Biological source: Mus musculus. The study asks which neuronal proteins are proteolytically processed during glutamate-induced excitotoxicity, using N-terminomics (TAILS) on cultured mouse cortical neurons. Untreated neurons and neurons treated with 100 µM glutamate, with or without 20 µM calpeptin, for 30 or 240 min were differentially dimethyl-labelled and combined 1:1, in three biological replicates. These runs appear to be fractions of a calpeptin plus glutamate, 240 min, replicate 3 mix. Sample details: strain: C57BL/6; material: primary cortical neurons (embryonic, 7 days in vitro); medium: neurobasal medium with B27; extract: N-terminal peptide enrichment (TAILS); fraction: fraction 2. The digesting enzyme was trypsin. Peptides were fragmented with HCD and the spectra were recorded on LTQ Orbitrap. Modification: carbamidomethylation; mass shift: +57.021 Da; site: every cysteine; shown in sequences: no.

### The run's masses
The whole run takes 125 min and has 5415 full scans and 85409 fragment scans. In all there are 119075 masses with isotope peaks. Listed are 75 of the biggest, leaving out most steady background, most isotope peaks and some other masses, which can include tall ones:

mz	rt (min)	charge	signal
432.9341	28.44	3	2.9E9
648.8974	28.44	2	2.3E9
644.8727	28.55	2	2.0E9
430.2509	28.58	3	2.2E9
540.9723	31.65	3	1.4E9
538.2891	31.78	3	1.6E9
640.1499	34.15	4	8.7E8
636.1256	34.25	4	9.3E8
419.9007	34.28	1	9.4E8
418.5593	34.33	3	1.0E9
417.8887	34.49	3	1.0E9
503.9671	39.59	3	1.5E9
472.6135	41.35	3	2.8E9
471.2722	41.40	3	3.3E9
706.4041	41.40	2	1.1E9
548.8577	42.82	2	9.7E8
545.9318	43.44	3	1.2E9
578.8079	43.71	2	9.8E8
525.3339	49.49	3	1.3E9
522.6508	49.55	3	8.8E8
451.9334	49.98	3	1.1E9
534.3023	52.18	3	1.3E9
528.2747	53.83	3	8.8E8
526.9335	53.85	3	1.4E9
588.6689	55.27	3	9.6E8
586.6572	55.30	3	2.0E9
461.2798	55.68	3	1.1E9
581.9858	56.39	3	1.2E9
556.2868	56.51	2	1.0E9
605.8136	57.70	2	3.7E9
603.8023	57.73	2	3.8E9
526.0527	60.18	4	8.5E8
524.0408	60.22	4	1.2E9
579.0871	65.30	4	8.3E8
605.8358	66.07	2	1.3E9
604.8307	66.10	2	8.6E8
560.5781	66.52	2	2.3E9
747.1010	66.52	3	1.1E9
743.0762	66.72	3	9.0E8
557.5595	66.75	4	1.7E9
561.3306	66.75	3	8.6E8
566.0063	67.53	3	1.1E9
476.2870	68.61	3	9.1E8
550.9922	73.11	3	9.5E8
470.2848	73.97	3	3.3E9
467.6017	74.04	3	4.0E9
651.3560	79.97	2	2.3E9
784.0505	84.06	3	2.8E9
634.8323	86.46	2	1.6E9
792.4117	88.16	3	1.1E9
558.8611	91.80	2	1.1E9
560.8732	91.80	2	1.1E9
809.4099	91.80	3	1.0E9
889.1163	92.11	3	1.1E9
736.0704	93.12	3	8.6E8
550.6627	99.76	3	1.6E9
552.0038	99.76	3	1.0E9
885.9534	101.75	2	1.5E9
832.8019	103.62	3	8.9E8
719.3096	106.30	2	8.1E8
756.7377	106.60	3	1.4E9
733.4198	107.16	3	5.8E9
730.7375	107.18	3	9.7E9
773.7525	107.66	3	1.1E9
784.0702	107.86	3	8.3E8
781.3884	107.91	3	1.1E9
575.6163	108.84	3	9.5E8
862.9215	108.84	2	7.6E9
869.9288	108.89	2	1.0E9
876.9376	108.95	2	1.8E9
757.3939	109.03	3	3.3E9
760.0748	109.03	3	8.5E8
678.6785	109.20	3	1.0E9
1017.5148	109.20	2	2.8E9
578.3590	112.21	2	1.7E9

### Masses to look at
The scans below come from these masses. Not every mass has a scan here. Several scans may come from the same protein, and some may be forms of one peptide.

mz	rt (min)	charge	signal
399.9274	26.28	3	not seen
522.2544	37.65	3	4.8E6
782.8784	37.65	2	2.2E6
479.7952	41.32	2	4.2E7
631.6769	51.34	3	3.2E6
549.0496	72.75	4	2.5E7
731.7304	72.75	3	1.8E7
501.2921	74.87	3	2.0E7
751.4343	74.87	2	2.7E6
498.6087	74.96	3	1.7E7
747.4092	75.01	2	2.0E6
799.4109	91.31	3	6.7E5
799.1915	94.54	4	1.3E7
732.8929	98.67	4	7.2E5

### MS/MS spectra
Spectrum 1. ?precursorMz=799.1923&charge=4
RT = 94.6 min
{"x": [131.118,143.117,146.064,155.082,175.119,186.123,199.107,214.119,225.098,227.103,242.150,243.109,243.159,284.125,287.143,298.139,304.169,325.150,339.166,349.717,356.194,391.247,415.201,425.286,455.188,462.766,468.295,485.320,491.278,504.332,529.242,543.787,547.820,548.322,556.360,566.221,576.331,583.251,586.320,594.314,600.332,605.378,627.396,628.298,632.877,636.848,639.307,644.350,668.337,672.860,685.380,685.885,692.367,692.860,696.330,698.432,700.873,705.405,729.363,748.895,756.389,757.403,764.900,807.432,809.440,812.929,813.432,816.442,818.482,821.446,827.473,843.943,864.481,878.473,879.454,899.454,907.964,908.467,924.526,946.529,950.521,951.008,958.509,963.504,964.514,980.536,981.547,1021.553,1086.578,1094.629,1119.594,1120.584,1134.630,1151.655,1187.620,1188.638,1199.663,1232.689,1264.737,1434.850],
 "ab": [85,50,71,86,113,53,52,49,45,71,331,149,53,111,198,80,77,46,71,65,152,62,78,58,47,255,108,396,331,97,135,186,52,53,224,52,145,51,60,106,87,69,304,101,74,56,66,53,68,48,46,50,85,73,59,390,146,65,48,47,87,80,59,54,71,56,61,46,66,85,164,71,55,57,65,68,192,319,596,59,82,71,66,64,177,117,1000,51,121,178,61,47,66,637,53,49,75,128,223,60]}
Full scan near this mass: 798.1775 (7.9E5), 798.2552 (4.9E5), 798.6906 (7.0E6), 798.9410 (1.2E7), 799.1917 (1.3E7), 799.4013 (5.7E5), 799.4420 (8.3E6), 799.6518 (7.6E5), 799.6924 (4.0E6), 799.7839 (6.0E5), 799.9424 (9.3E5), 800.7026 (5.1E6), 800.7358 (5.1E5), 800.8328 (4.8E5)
Top hit: (me2)-M(ox)LQNVTPHK(me2)LPGEGNAGLLGLGPEAAAPGK(me2)R - 0.40
Source protein: Bromodomain-containing protein 2 (Brd2, Q7JJ13), if the peptide is right
Fragment annotation:
981.547,y10
1151.655,y12
924.526,y9
485.320,y4
698.432,y7
242.150,int. LQ
491.278,y10²⁺
627.396,y6
462.766,y9²⁺
556.360,y5
1264.737,y13
1094.629,y11
964.514,y10-NH3
827.473,y8
356.194,int. LQN
243.109,int. QN
576.331,y12²⁺
980.536,y21²⁺
175.119,y1
284.125,int. PGE
468.295,y4-NH3
504.332,int. PHK(me2)L
155.082,int. PG
298.139,int. PEA
632.877,y13²⁺
227.103,int. PE
1134.630,y12-NH3
349.717,y7²⁺
391.247,int. PHK(me2)
1434.850,y15
186.123,y5³⁺
548.322,y11²⁺ iso1
547.820,y11²⁺
199.107,int. TP
685.885,b12-H2O²⁺
214.119,int. NV
455.188,int. PGEGN

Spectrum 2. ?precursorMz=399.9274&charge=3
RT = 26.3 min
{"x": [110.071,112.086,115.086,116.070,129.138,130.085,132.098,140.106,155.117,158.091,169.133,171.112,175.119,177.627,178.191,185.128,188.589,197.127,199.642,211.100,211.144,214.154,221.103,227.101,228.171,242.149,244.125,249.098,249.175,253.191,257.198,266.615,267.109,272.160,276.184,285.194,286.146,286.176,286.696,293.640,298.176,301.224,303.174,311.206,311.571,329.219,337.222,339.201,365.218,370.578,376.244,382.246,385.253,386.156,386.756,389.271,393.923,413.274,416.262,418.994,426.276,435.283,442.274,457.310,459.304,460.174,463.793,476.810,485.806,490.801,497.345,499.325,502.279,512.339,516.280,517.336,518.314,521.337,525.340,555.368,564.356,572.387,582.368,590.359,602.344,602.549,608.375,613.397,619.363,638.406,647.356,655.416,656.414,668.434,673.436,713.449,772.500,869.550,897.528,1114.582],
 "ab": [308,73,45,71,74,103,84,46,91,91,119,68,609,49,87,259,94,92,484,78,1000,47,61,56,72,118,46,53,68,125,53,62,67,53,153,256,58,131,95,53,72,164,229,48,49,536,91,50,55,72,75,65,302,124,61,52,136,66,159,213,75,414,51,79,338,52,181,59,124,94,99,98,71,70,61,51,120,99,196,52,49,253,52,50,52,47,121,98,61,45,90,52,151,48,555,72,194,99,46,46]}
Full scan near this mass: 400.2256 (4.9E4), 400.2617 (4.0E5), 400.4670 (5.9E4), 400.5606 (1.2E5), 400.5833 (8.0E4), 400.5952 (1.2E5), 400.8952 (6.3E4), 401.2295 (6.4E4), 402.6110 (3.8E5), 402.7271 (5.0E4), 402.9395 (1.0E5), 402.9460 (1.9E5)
Top hit: AK(me2)TPVTLK(me2)QR - 0.90
Source protein: Lamina-associated polypeptide 2, isoforms beta/delta/epsilon/gamma (Tmpo, Q61029)
Fragment annotation:
211.144,b2-NH3
175.119,y1
673.436,y5
329.219,b3
435.283,y7²⁺
459.304,y3
285.194,int. K(me2)Q
572.387,y4
303.174,y2
525.340,b5
772.500,y6
301.224,a3
656.414,y5-NH3
393.923,p-H2O³⁺
485.806,y8²⁺
608.375,b6-H2O
169.133,int. PV-CO
497.345,a5
869.550,y7
499.325,int. TLK(me2)Q
286.696,y4²⁺
197.127,int. PV
158.091,y1-NH3
337.222,y5²⁺
426.276,b4
112.086,imm R-NH3
298.176,int. TPV
228.171,b2
386.756,y6²⁺
257.198,int. K(me2)Q-CO
442.274,y3-NH3
311.206,b3-H2O

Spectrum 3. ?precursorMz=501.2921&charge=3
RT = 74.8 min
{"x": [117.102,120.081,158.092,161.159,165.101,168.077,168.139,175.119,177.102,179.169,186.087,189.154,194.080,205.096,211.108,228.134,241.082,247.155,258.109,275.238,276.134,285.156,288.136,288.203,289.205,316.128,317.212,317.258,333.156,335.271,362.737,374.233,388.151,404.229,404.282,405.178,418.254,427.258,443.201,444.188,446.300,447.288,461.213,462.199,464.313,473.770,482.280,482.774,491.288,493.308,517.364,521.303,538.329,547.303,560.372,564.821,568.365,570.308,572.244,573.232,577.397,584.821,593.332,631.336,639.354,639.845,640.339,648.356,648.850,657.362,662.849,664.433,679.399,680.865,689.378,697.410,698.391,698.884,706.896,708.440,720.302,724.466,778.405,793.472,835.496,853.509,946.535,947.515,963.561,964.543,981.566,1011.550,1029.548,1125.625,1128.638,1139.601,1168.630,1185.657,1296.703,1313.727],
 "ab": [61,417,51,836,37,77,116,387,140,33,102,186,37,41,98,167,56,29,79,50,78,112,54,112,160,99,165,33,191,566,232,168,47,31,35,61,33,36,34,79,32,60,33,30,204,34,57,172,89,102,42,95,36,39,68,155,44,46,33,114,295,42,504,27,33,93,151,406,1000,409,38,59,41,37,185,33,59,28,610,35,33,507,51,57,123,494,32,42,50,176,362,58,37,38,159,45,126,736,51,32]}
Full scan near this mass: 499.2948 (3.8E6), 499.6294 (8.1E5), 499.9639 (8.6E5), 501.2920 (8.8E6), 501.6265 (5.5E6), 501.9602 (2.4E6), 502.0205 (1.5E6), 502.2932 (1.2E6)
Top hit: (me2+4)-GVQGFQEFLEK(me2+4)R - 0.90
Source protein: Constitutive coactivator of PPAR-gamma-like protein 2 (Fam120c, Q8C3F2)
Fragment annotation:
648.850,y10-NH3²⁺
161.159,a2
1185.657,y9
706.896,y11²⁺
335.271,y2
724.466,y5
593.332,y9²⁺
853.509,y6
120.081,imm F
657.362,y10²⁺
648.356,y10-H2O²⁺
175.119,y1
981.566,y7
577.397,y4
362.737,y5²⁺
464.313,y3
333.156,int. QGF
189.154,b2
964.543,y7-NH3
482.774,y7-NH3²⁺
374.233,b4
228.134,int. VQ
317.212,b3
289.205,y4²⁺
1128.638,y8
564.821,y8²⁺
177.102,int. GF-CO
1168.630,y9-NH3
835.496,y6-H2O
168.139,y2²⁺
285.156,int. VQG
493.308,a5
186.087,int. QG
521.303,b5
491.288,y7²⁺
258.109,int. QE
276.134,int. FQ
560.372,y4-NH3
405.178,int. FQE
447.288,y3-NH3
482.280,y7-H2O²⁺
158.092,y1-NH3
778.405,b7
963.561,y7-H2O
584.821,y9-NH3²⁺
205.096,int. GF
427.258,y6²⁺
418.254,y6-H2O²⁺
461.213,int. QGFQ
317.258,y2-H2O
446.300,y3-H2O
1313.727,y10
462.199,int. GFQE

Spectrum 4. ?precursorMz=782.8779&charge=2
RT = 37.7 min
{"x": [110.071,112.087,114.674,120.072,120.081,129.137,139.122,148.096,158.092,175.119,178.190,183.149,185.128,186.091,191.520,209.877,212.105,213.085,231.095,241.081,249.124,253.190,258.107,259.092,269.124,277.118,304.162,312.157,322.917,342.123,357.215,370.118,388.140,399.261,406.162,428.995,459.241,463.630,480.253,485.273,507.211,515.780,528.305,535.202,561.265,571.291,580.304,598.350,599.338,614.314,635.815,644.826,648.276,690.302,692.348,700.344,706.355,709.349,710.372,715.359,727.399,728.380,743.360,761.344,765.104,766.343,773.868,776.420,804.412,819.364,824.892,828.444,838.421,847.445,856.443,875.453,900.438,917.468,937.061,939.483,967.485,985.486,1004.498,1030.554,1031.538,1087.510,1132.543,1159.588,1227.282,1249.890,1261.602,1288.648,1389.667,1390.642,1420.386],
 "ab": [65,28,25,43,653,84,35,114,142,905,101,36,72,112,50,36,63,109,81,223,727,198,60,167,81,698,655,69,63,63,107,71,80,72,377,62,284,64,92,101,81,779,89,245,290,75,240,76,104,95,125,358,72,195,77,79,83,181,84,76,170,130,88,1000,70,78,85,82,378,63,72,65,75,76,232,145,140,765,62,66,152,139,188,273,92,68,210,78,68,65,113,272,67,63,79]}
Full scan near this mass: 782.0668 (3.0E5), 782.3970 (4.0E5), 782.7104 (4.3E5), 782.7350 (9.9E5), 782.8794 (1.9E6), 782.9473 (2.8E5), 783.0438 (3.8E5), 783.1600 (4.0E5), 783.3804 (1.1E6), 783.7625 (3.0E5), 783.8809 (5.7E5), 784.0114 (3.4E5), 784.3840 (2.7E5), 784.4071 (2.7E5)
Top hit: FEEEIK(me2)AEQEER - 0.90
Source protein: EF hand domain containing 2 (Efhd2, Q8C845)
Fragment annotation:
761.344,y6
175.119,y1
515.780,y8²⁺
917.468,y7
249.124,a2
277.118,b2
304.162,y2
120.081,imm F
804.412,b6
406.162,b3
644.826,y10²⁺
561.265,y4
459.241,y7²⁺
1030.554,y8
1288.648,y10
535.202,b4
580.304,y9²⁺
241.081,int. EE-H2O
1132.543,b9
690.302,y5
1004.498,b8
709.349,y11²⁺
259.092,int. EE
875.453,b7
158.092,y1-NH3
900.438,y7-NH3
635.815,y10-H2O²⁺
1261.602,b10
357.215,int. K(me2)AE
485.273,int. K(me2)AEQ
528.305,int. EEIK(me2)
773.868,p-H2O²⁺
776.420,a6
507.211,a4
700.344,y11-H2O²⁺
1159.588,y9
571.291,y9-H2O²⁺
399.261,int. EIK(me2)
1390.642,b11
258.107,int. EQ
112.087,imm R-NH3

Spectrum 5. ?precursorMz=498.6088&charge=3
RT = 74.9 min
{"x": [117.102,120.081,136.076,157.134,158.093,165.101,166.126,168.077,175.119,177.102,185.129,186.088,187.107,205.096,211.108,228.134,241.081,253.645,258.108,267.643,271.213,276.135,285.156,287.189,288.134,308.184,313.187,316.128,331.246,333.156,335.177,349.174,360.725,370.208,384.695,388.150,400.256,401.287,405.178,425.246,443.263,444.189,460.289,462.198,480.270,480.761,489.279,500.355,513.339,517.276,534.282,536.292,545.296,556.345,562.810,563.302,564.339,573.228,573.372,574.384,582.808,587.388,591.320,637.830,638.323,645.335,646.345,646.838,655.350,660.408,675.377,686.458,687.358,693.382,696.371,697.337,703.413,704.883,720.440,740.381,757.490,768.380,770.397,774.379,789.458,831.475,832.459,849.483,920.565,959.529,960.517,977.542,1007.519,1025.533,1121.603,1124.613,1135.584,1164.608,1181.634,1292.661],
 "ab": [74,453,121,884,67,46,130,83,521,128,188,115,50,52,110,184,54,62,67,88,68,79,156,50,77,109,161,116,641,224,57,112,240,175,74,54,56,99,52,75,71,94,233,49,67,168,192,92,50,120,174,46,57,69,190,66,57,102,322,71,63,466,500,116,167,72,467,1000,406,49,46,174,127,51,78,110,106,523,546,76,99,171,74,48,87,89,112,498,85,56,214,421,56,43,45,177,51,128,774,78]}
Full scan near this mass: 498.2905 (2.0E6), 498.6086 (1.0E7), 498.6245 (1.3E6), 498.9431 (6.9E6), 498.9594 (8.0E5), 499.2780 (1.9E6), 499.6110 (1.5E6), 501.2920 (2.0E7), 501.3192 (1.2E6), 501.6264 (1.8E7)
Top hit: (me2)-GVQGFQEFLEK(me2)R - 0.90
Source protein: Constitutive coactivator of PPAR-gamma-like protein 2 (Fam120c, Q8C3F2)
Fragment annotation:
646.838,y10-NH3²⁺
157.134,a2
1181.634,y9
331.246,y2
720.440,y5
704.883,y11²⁺
175.119,y1
591.320,y9²⁺
849.483,y6
646.345,y10-H2O²⁺
120.081,imm F
977.542,y7
655.350,y10²⁺
573.372,y4
360.725,y5²⁺
460.289,y3
333.156,int. QGF
960.517,y7-NH3
489.279,y7²⁺
562.810,y8²⁺
185.129,b2
228.134,int. VQ
1124.613,y8
370.208,b4
480.761,y7-NH3²⁺
313.187,b3
285.156,int. VQG
166.126,y2²⁺
1164.608,y9-NH3
177.102,int. GF-CO
517.276,b5
186.088,int. QG
832.459,y6-NH3
703.413,y5-NH3
831.475,y6-H2O
276.135,int. FQ
1292.661,y10-NH3
696.371,y11-NH3²⁺
425.246,y6²⁺
645.335,b6
443.263,y3-NH3
556.345,y4-NH3
258.108,int. QE
158.093,y1-NH3
480.270,y7-H2O²⁺
582.808,y9-NH3²⁺
959.529,y7-H2O
205.096,int. GF
405.178,int. FQE
287.189,y4²⁺
462.198,int. GFQE
774.379,b7

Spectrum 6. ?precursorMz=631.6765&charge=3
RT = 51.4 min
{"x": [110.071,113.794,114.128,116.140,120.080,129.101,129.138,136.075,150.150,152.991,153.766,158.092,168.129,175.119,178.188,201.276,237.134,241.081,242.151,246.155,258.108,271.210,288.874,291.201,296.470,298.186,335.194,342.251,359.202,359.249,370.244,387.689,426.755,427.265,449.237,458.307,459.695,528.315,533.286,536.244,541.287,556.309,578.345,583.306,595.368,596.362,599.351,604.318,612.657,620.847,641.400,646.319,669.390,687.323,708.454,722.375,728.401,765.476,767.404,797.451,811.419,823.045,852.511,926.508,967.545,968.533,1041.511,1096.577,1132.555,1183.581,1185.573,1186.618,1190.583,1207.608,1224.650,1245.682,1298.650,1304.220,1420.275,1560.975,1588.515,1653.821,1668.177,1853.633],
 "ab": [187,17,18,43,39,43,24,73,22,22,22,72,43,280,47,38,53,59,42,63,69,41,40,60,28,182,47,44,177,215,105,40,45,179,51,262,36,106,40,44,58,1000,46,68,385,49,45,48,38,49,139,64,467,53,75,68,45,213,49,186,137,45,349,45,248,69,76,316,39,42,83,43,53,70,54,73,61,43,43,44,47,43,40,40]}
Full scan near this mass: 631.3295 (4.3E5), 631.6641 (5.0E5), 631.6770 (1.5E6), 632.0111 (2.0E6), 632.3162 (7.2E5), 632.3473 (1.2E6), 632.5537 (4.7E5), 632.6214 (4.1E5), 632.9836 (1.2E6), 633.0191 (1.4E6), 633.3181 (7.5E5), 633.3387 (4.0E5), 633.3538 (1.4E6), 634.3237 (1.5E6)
Top hit: (me2)-KAAAGELQEDSGLHVLAR - 0.40; K(me2)AAAGELQEDSGLHVLAR - 0.30
Source protein: EF hand domain containing 2 (Efhd2, Q8C845), if the peptide is right
Fragment annotation (top candidate):
556.309,b6
669.390,b7
595.368,y5
852.511,y8
1096.577,y10
175.119,y1
458.307,y4
967.545,y9
765.476,y7
110.071,imm H
797.451,b8
298.186,y5²⁺
427.265,b5
641.400,a7
528.315,a6
370.244,b4
1185.573,b12
1041.511,b10
708.454,y6
158.092,y1-NH3
1207.608,y11-NH3
258.108,int. QE
246.155,y2
1298.650,b13
1224.650,y11
237.134,int. HV
604.318,y11-NH3²⁺
335.194,b7²⁺
578.345,y5-NH3
426.755,y8²⁺
926.508,b9
342.251,a4
242.151,int. LQ
271.210,a3
129.138,a1

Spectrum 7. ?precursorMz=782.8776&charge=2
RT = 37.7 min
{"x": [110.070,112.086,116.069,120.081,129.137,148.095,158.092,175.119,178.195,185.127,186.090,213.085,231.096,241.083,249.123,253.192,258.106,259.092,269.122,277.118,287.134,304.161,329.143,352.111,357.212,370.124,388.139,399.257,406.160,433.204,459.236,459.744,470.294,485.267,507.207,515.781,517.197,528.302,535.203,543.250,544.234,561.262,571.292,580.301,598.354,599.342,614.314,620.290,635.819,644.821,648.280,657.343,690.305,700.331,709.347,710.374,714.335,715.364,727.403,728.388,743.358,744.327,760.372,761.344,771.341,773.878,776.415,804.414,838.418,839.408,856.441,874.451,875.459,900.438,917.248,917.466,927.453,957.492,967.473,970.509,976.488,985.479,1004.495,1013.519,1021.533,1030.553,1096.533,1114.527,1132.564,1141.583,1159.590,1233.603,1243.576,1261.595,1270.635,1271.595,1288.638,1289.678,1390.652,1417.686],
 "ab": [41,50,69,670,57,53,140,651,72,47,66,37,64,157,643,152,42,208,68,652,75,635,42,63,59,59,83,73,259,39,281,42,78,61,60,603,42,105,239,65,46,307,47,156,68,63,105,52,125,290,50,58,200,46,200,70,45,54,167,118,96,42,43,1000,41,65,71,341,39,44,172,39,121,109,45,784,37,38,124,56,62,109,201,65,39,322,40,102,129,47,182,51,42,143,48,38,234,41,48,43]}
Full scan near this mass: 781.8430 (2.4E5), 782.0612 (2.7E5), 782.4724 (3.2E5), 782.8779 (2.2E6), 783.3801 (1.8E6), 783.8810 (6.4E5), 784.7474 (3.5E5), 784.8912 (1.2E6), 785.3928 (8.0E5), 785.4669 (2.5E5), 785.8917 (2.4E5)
Same precursor as scan 4 and at about the same time. Recurring here: that scan's y7²⁺, y8, y8²⁺, y9, y9²⁺, y10, y10²⁺ and y11²⁺.
Top hit: FEEEIK(me2)AEQEER - 0.90
Source protein: EF hand domain containing 2 (Efhd2, Q8C845)
Fragment annotation:
761.344,y6
917.466,y7
120.081,imm F
277.118,b2
175.119,y1
249.123,a2
304.161,y2
515.781,y8²⁺
804.414,b6
1030.553,y8
561.262,y4
644.821,y10²⁺
459.236,y7²⁺
406.160,b3
535.203,b4
1288.638,y10
259.092,int. EE
1004.495,b8
709.347,y11²⁺
690.305,y5
1159.590,y9
241.083,int. EE-H2O
580.301,y9²⁺
1261.595,b10
158.092,y1-NH3
1132.564,b9
635.819,y10-H2O²⁺
875.459,b7
900.438,y7-NH3
528.302,int. EEIK(me2)
470.294,int. EIK(me2)A
287.134,y2-NH3
399.257,int. EIK(me2)
776.415,a6
1013.519,y8-NH3
543.250,y4-H2O
773.878,p-H2O²⁺
231.096,int. EE-CO
507.207,a4
357.212,int. K(me2)AE
620.290,a5
1233.603,a10
112.086,imm R-NH3
648.280,b5
1390.652,b11
1270.635,y10-H2O
1141.583,y9-H2O
571.292,y9-H2O²⁺
700.331,y11-H2O²⁺
544.234,y4-NH3
1417.686,y11
329.143,int. AEQ
517.197,b4-H2O
258.106,int. EQ
1243.576,b10-H2O
433.204,y3

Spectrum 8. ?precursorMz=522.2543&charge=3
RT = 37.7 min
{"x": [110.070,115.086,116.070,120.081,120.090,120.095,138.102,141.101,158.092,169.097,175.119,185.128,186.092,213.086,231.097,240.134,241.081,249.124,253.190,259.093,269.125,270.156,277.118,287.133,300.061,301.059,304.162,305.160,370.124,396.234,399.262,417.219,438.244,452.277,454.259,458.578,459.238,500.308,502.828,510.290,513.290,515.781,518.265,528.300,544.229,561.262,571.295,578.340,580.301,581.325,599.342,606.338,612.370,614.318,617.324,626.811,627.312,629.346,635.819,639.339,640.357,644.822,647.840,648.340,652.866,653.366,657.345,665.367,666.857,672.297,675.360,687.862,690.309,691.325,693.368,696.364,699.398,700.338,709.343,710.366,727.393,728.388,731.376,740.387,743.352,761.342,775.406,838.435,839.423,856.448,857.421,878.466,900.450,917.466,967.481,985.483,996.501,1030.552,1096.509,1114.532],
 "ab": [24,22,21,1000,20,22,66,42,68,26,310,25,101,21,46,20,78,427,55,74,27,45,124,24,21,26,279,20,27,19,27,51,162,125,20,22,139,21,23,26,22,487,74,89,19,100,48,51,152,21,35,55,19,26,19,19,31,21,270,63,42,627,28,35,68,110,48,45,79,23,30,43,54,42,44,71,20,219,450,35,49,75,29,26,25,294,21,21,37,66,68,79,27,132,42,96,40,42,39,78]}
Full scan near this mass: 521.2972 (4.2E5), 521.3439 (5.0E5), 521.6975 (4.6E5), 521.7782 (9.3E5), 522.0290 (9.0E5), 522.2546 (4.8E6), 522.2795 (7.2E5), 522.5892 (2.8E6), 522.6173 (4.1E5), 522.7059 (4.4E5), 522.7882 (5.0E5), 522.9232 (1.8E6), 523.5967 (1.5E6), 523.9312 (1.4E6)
The same neutral mass as scan 4, at another charge and at about the same time. Shared peaks include that scan's y6, y7, y7²⁺, y8, y8²⁺, y9²⁺, y10²⁺ and y11²⁺.
Top hit: FEEEIK(me2)AEQEER - 0.90
Source protein: EF hand domain containing 2 (Efhd2, Q8C845)
Fragment annotation:
120.081,imm F
644.822,y10²⁺
515.781,y8²⁺
709.343,y11²⁺
249.124,a2
175.119,y1
761.342,y6
304.162,y2
635.819,y10-H2O²⁺
700.338,y11-H2O²⁺
580.301,y9²⁺
459.238,y7²⁺
917.466,y7
277.118,b2
561.262,y4
528.300,int. EEIK(me2)
1114.532,b9-H2O
241.081,int. EE-H2O
259.093,int. EE
158.092,y1-NH3
690.309,y5
571.295,y9-H2O²⁺
231.097,int. EE-CO
1030.552,y8
900.450,y7-NH3
399.262,int. EIK(me2)
287.133,y2-NH3
672.297,y5-H2O

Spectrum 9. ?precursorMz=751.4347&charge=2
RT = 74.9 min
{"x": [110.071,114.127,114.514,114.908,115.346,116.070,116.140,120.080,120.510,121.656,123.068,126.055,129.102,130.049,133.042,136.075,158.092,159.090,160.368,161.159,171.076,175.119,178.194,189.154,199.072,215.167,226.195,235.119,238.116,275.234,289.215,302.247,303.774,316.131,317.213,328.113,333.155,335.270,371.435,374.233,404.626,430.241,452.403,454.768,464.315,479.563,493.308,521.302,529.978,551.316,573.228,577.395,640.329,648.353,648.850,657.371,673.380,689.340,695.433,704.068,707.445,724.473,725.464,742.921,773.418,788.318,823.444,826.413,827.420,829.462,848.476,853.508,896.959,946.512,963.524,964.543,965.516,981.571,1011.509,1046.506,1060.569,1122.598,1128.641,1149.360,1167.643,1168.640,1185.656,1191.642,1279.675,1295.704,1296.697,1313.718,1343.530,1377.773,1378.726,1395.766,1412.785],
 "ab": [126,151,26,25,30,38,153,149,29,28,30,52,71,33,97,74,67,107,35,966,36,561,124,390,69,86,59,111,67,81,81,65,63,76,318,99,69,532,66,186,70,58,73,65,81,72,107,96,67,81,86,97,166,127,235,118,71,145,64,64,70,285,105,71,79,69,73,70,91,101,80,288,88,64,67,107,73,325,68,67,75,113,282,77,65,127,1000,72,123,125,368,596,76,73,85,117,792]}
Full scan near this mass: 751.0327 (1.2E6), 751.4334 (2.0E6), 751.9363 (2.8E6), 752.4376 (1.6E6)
Same neutral mass as scan 3, at another charge and at about the same time. Recurring here: scan 3's y4, y5, y6, y7, y8, y9, y10 and y10²⁺.
Top hit: (me2+4)-GVQGFQEFLEK(me2+4)R - 0.90
Source protein: Constitutive coactivator of PPAR-gamma-like protein 2 (Fam120c, Q8C3F2)
Fragment annotation:
1185.656,y9
161.159,a2
1412.785,y11
1313.718,y10
175.119,y1
335.270,y2
189.154,b2
1296.697,y10-NH3
981.571,y7
317.213,b3
853.508,y6
724.473,y5
1128.641,y8
648.850,y10-NH3²⁺
374.233,b4
120.080,imm F
648.353,y10-H2O²⁺
1168.640,y9-NH3
1295.704,y10-H2O
657.371,y10²⁺
1395.766,y11-NH3
964.543,y7-NH3
493.308,a5
577.395,y4
521.302,b5
289.215,a3
464.315,y3
742.921,p-NH3²⁺
707.445,y5-NH3
333.155,int. QGF
158.092,y1-NH3
1167.643,y9-H2O

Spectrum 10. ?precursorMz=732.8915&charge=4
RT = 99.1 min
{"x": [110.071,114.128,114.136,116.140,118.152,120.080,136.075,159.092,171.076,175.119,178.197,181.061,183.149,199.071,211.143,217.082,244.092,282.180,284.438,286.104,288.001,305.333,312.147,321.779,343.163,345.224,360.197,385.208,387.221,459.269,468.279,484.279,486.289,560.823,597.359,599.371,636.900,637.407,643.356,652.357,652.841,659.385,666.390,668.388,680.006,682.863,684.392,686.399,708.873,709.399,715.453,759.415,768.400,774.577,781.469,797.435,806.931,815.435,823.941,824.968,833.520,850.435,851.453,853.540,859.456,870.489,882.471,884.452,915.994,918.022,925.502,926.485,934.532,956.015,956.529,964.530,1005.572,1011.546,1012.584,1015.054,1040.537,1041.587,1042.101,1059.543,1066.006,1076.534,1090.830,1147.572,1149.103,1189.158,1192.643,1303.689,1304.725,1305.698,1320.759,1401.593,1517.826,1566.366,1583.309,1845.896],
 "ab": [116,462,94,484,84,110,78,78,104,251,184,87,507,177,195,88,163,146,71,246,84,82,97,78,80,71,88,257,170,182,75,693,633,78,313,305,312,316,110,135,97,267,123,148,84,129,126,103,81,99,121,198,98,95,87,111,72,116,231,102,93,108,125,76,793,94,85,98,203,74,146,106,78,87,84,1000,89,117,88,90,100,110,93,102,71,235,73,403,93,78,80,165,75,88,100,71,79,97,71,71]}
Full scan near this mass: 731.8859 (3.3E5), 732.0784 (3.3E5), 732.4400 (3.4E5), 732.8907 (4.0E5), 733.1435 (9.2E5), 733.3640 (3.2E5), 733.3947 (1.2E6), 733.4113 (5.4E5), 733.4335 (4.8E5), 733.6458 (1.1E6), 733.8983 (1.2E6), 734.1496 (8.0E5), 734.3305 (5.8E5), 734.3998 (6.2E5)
Top hit: (me2)-IDGAVISESTPIAETIK(me2)ASSNESLVANR - 0.90
Source protein: Lamina-associated polypeptide 2, isoforms beta/delta/epsilon/gamma (Tmpo, Q61029)
Fragment annotation:
964.530,y18²⁺
859.456,y16²⁺
484.279,b5
183.149,int. PI-CO
114.128,a1
1147.572,y11
597.359,b6
659.385,y6
385.208,b4
175.119,y1
1076.534,y10
823.941,y15²⁺
915.994,y17²⁺
759.415,y14²⁺
211.143,int. PI
459.269,y4
199.071,int. SE-H2O
1303.689,y12
244.092,int. NE
282.180,int. PIA
652.357,y12²⁺
684.392,b7
666.390,b7-H2O
815.435,y15-NH3²⁺
643.356,y18³⁺
884.452,y8-H2O
1015.054,y19²⁺
217.082,int. SE
360.197,y3
956.015,y18-NH3²⁺
882.471,b9-H2O
343.163,int. DGAV
1517.826,y14
918.022,b18-H2O²⁺

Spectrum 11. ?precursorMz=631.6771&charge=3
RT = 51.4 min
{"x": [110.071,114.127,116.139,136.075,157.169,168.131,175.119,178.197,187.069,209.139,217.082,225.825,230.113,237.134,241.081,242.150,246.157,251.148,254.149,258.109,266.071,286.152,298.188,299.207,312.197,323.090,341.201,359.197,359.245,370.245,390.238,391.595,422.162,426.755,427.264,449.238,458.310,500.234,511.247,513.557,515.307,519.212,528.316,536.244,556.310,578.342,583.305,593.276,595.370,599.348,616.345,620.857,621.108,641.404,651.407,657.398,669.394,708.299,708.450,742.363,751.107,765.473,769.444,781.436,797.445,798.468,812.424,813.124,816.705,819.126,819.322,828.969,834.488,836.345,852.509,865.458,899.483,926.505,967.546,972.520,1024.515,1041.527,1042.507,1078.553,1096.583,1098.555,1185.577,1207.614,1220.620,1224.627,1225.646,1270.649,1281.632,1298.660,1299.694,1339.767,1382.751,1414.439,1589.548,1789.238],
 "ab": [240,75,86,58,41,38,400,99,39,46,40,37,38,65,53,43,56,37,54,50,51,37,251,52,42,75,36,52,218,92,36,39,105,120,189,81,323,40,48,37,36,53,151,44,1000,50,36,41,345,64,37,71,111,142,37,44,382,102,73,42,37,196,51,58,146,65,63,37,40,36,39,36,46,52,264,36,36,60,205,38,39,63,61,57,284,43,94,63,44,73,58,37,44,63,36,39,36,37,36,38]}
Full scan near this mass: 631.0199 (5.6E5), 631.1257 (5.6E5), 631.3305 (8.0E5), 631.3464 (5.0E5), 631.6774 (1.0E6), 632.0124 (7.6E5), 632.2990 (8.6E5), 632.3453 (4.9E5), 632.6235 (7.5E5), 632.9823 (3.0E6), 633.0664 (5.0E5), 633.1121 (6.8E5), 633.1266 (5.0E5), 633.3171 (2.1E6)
Top hit: K(me2)AAAGELQEDSGLHVLAR - 0.60; (me2)-KAAAGELQEDSGLHVLAR - 0.25
Source protein: EF hand domain containing 2 (Efhd2, Q8C845)
Fragment annotation (top candidate):
556.310,b6
175.119,y1
669.394,b7
595.370,y5
458.310,y4
1096.583,y10
852.509,y8
298.188,y5²⁺
110.071,imm H
359.245,y3
967.546,y9
765.473,y7
427.264,b5
528.316,a6
797.445,b8
641.404,a7
426.755,y8²⁺
1185.577,b12
370.245,b4
1224.627,y11
708.450,y6
237.134,int. HV
1207.614,y11-NH3
1041.527,b10
1298.660,b13
926.505,b9
1078.553,y10-H2O
246.157,y2
299.207,b3
258.109,int. QE
578.342,y5-NH3
209.139,int. HV-CO
834.488,y8-H2O
1281.632,b13-NH3
242.150,int. LQ
500.234,int. ELQE
230.113,int. QE-CO
251.148,int. LH

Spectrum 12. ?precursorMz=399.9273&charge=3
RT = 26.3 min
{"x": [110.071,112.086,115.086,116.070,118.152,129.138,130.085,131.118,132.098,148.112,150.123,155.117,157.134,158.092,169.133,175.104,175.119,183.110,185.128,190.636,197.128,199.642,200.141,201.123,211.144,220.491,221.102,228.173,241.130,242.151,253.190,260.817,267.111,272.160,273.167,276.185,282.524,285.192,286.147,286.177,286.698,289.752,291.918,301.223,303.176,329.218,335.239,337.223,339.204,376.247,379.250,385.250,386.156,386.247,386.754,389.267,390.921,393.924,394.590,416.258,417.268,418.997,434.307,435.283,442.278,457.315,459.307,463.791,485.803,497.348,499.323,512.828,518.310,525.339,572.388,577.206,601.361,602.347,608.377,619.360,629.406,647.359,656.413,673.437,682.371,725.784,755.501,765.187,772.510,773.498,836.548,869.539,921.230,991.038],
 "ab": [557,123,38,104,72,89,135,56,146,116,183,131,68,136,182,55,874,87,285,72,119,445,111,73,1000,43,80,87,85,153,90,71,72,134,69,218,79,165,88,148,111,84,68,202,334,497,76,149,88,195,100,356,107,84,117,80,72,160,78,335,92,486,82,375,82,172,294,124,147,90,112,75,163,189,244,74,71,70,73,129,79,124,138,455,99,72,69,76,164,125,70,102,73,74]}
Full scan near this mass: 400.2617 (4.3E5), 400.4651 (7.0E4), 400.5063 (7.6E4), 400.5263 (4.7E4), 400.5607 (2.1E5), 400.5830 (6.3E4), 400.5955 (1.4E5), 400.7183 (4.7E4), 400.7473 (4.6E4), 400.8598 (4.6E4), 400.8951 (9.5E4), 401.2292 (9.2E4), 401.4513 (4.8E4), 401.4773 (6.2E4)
The same precursor as scan 2 and at about the same time. Recurring here: scan 2's y4, y4²⁺, y5, y5²⁺, y6, y6²⁺, y7²⁺ and y8²⁺.
Top hit: AK(me2)TPVTLK(me2)QR - 0.90
Source protein: Lamina-associated polypeptide 2, isoforms beta/delta/epsilon/gamma (Tmpo, Q61029)
Fragment annotation:
211.144,b2-NH3
175.119,y1
329.218,b3
673.437,y5
435.283,y7²⁺
303.176,y2
459.307,y3
572.388,y4
301.223,a3
376.247,y9³⁺
525.339,b5
772.510,y6
393.924,p-H2O³⁺
337.223,y5²⁺
485.803,y8²⁺
656.413,y5-NH3
158.092,y1-NH3
112.086,imm R-NH3
386.754,y6²⁺
499.323,int. TLK(me2)Q
286.698,y4²⁺
497.348,a5
286.147,y2-NH3
228.173,b2
442.278,y3-NH3
608.377,b6-H2O

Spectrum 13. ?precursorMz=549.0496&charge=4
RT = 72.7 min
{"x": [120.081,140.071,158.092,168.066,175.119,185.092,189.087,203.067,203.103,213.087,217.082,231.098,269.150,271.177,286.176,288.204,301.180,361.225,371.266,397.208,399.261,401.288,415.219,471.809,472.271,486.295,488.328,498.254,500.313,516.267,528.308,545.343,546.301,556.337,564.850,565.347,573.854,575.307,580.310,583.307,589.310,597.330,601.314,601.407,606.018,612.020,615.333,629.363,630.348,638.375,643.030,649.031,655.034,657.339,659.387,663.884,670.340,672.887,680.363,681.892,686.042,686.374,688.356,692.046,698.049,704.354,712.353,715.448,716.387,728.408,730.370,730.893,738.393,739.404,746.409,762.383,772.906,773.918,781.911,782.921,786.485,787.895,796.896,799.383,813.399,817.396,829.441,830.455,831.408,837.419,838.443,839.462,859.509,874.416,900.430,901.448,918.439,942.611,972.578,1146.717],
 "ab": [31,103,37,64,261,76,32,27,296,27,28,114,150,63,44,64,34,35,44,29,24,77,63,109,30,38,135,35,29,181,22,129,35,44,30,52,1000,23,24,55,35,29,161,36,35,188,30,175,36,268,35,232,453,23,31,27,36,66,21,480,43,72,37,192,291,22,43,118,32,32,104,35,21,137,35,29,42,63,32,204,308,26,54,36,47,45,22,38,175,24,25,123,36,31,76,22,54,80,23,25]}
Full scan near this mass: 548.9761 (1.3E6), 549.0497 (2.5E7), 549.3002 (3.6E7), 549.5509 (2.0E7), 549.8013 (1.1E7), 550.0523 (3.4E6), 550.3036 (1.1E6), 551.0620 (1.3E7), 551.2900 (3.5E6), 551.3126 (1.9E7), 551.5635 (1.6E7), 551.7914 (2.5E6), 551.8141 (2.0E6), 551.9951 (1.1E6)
Top hit: TEEK(me2)ISDSEGFK(me2)ANLSLLR - 0.90
Source protein: Splicing factor, proline- and glutamine-rich (Sfpq, Q8VIJ6)
Fragment annotation:
573.854,y10²⁺
681.892,y12²⁺
655.034,y17³⁺
786.485,y7
203.103,a2
698.049,y18³⁺
638.375,y11²⁺
175.119,y1
782.921,y14²⁺
612.020,y16³⁺
516.267,b4
831.408,b7
739.404,y13²⁺
545.343,y9²⁺
839.462,y15²⁺
715.448,y6
231.098,b2
471.809,y8²⁺
942.611,y8
401.288,y3
900.430,b8-H2O
672.887,y12-H2O²⁺
288.204,y2
415.219,int. EEK(me2)
773.918,y14-H2O²⁺
271.177,y2-NH3
918.439,b8
796.896,b14²⁺
813.399,b7-H2O
286.176,int. EK(me2)
830.455,y15-H2O²⁺
486.295,int. EK(me2)IS
158.092,y1-NH3
601.407,y5
730.893,y13-NH3²⁺
361.225,int. GFK(me2)
498.254,b4-H2O
716.387,b6
189.087,int. SE-CO
120.081,imm F
564.850,y10-H2O²⁺
397.208,int. EEK(me2)-H2O
217.082,int. SE
203.067,int. SD
213.087,b2-H2O
787.895,b14-H2O²⁺
399.261,int. EK(me2)I
528.308,int. EEK(me2)I
704.354,b12²⁺

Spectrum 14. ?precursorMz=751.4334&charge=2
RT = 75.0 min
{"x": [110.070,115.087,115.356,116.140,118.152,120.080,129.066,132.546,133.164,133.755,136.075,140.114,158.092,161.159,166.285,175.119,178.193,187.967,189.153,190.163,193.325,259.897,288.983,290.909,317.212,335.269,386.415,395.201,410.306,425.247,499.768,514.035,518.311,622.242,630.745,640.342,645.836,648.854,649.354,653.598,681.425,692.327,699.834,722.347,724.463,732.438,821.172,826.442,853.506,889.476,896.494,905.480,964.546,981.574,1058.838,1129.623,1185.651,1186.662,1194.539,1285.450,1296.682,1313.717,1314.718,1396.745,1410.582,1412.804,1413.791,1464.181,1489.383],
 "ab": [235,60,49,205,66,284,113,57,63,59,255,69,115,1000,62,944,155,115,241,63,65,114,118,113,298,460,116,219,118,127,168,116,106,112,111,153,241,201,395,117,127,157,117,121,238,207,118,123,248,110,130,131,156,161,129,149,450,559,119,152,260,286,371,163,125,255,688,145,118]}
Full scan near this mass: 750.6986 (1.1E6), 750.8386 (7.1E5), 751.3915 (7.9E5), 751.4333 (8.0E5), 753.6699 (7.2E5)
The same neutral mass as scan 3, at another charge and at about the same time. Shared peaks include that scan's b3, y1, y2, y5, y6, y7, y9 and y10.
Top hit: (me2+4)-GVQGFQEFLEK(me2+4)R - 0.90
Source protein: Constitutive coactivator of PPAR-gamma-like protein 2 (Fam120c, Q8C3F2)
Fragment annotation:
161.159,a2
175.119,y1
1186.662,y9 iso1
335.269,y2
1185.651,y9
649.354,b6
1314.718,y10 iso1
317.212,b3
1313.717,y10
120.080,imm F
1296.682,y10-NH3
853.506,y6
189.153,b2
724.463,y5
648.854,y10-NH3²⁺
981.574,y7
964.546,y7-NH3
158.092,y1-NH3

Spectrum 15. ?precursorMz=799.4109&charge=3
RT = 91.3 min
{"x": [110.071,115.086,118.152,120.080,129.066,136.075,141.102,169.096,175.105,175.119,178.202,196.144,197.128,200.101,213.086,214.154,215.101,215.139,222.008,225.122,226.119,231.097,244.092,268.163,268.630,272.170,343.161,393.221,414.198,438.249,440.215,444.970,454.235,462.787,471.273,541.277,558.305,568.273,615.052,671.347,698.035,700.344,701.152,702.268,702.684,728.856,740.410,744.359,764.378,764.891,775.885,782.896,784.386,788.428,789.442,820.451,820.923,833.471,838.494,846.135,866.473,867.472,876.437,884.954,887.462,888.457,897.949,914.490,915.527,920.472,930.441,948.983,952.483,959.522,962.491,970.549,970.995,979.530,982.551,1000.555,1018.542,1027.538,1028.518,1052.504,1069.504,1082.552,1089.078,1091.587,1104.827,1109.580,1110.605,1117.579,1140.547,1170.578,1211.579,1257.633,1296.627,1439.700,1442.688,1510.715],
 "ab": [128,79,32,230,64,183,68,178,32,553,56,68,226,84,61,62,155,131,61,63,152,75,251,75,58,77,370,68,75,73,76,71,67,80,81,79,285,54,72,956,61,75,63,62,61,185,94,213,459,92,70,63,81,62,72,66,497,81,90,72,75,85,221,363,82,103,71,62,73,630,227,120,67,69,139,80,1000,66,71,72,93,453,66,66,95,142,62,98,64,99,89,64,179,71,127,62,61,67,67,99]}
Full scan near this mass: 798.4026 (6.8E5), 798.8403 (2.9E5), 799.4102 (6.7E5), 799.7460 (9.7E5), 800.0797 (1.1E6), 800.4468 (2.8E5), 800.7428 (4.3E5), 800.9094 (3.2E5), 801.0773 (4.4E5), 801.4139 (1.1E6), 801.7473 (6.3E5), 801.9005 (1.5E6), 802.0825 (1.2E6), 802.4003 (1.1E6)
Top hit: VDQLTAQLADLAARGEGESPQAR - 0.99
Source protein: Vinculin (Vcl, Q64727)
Fragment annotation:
970.995,y19²⁺
671.347,y13²⁺
920.472,y18²⁺
175.119,y1
820.923,y16²⁺
764.378,y15²⁺
1027.538,y20²⁺
343.161,b3
884.954,y17²⁺
558.305,y5
244.092,int. DQ
930.441,y9
197.128,int. LT-H2O
876.437,y17-NH3²⁺
744.359,y7
728.856,y14²⁺
1140.547,y11-NH3
215.101,b2
226.119,int. PQ
1082.552,y21-H2O²⁺
962.491,y19-NH3²⁺
215.139,int. LT
1211.579,y12-NH3
1510.715,y15-NH3
1069.504,y10-NH3
1018.542,y20-H2O²⁺
200.101,int. AQ
471.273,y4
541.277,y5-NH3
454.235,y4-NH3
1439.700,y14-NH3

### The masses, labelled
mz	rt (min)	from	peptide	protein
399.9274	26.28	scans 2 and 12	AK(me2)TPVTLK(me2)QR	Tmpo
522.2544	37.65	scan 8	FEEEIK(me2)AEQEER	Efhd2
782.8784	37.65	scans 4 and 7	FEEEIK(me2)AEQEER	Efhd2
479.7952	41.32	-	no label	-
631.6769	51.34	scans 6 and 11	K(me2)AAAGELQEDSGLHVLAR (site uncertain)	Efhd2
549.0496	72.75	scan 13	TEEK(me2)ISDSEGFK(me2)ANLSLLR	Sfpq
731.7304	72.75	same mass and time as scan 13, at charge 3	TEEK(me2)ISDSEGFK(me2)ANLSLLR	Sfpq
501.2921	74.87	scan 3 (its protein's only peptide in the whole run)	(me2+4)-GVQGFQEFLEK(me2+4)R	Fam120c (rests on one peptide)
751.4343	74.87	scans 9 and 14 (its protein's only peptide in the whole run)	(me2+4)-GVQGFQEFLEK(me2+4)R	Fam120c (rests on one peptide)
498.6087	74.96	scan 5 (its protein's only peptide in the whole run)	(me2)-GVQGFQEFLEK(me2)R	Fam120c (rests on one peptide)
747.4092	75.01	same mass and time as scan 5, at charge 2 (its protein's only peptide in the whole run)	(me2)-GVQGFQEFLEK(me2)R	Fam120c (rests on one peptide)
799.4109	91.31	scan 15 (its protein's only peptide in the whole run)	VDQLTAQLADLAARGEGESPQAR	Vcl (rests on one peptide)
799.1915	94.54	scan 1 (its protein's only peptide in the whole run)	(me2)-M(ox)LQNVTPHK(me2)LPGEGNAGLLGLGPEAAAPGK(me2)R (only a guess)	Brd2, if the peptide is right (rests on one peptide)
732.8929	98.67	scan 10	(me2)-IDGAVISESTPIAETIK(me2)ASSNESLVANR	Tmpo

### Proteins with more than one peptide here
- Scans 2, 10 and 12: 2 peptides of Lamina-associated polypeptide 2, isoforms beta/delta/epsilon/gamma (Tmpo, Q61029). These scans cover residues 205-214 and 269-296 of its 452 residues.
- Scans 4, 7, 8 and 11: 2 peptides of EF hand domain containing 2 (Efhd2, Q8C845). These scans cover residues 159-176 and 207-218 of its 240 residues. Scan 6 may belong here too.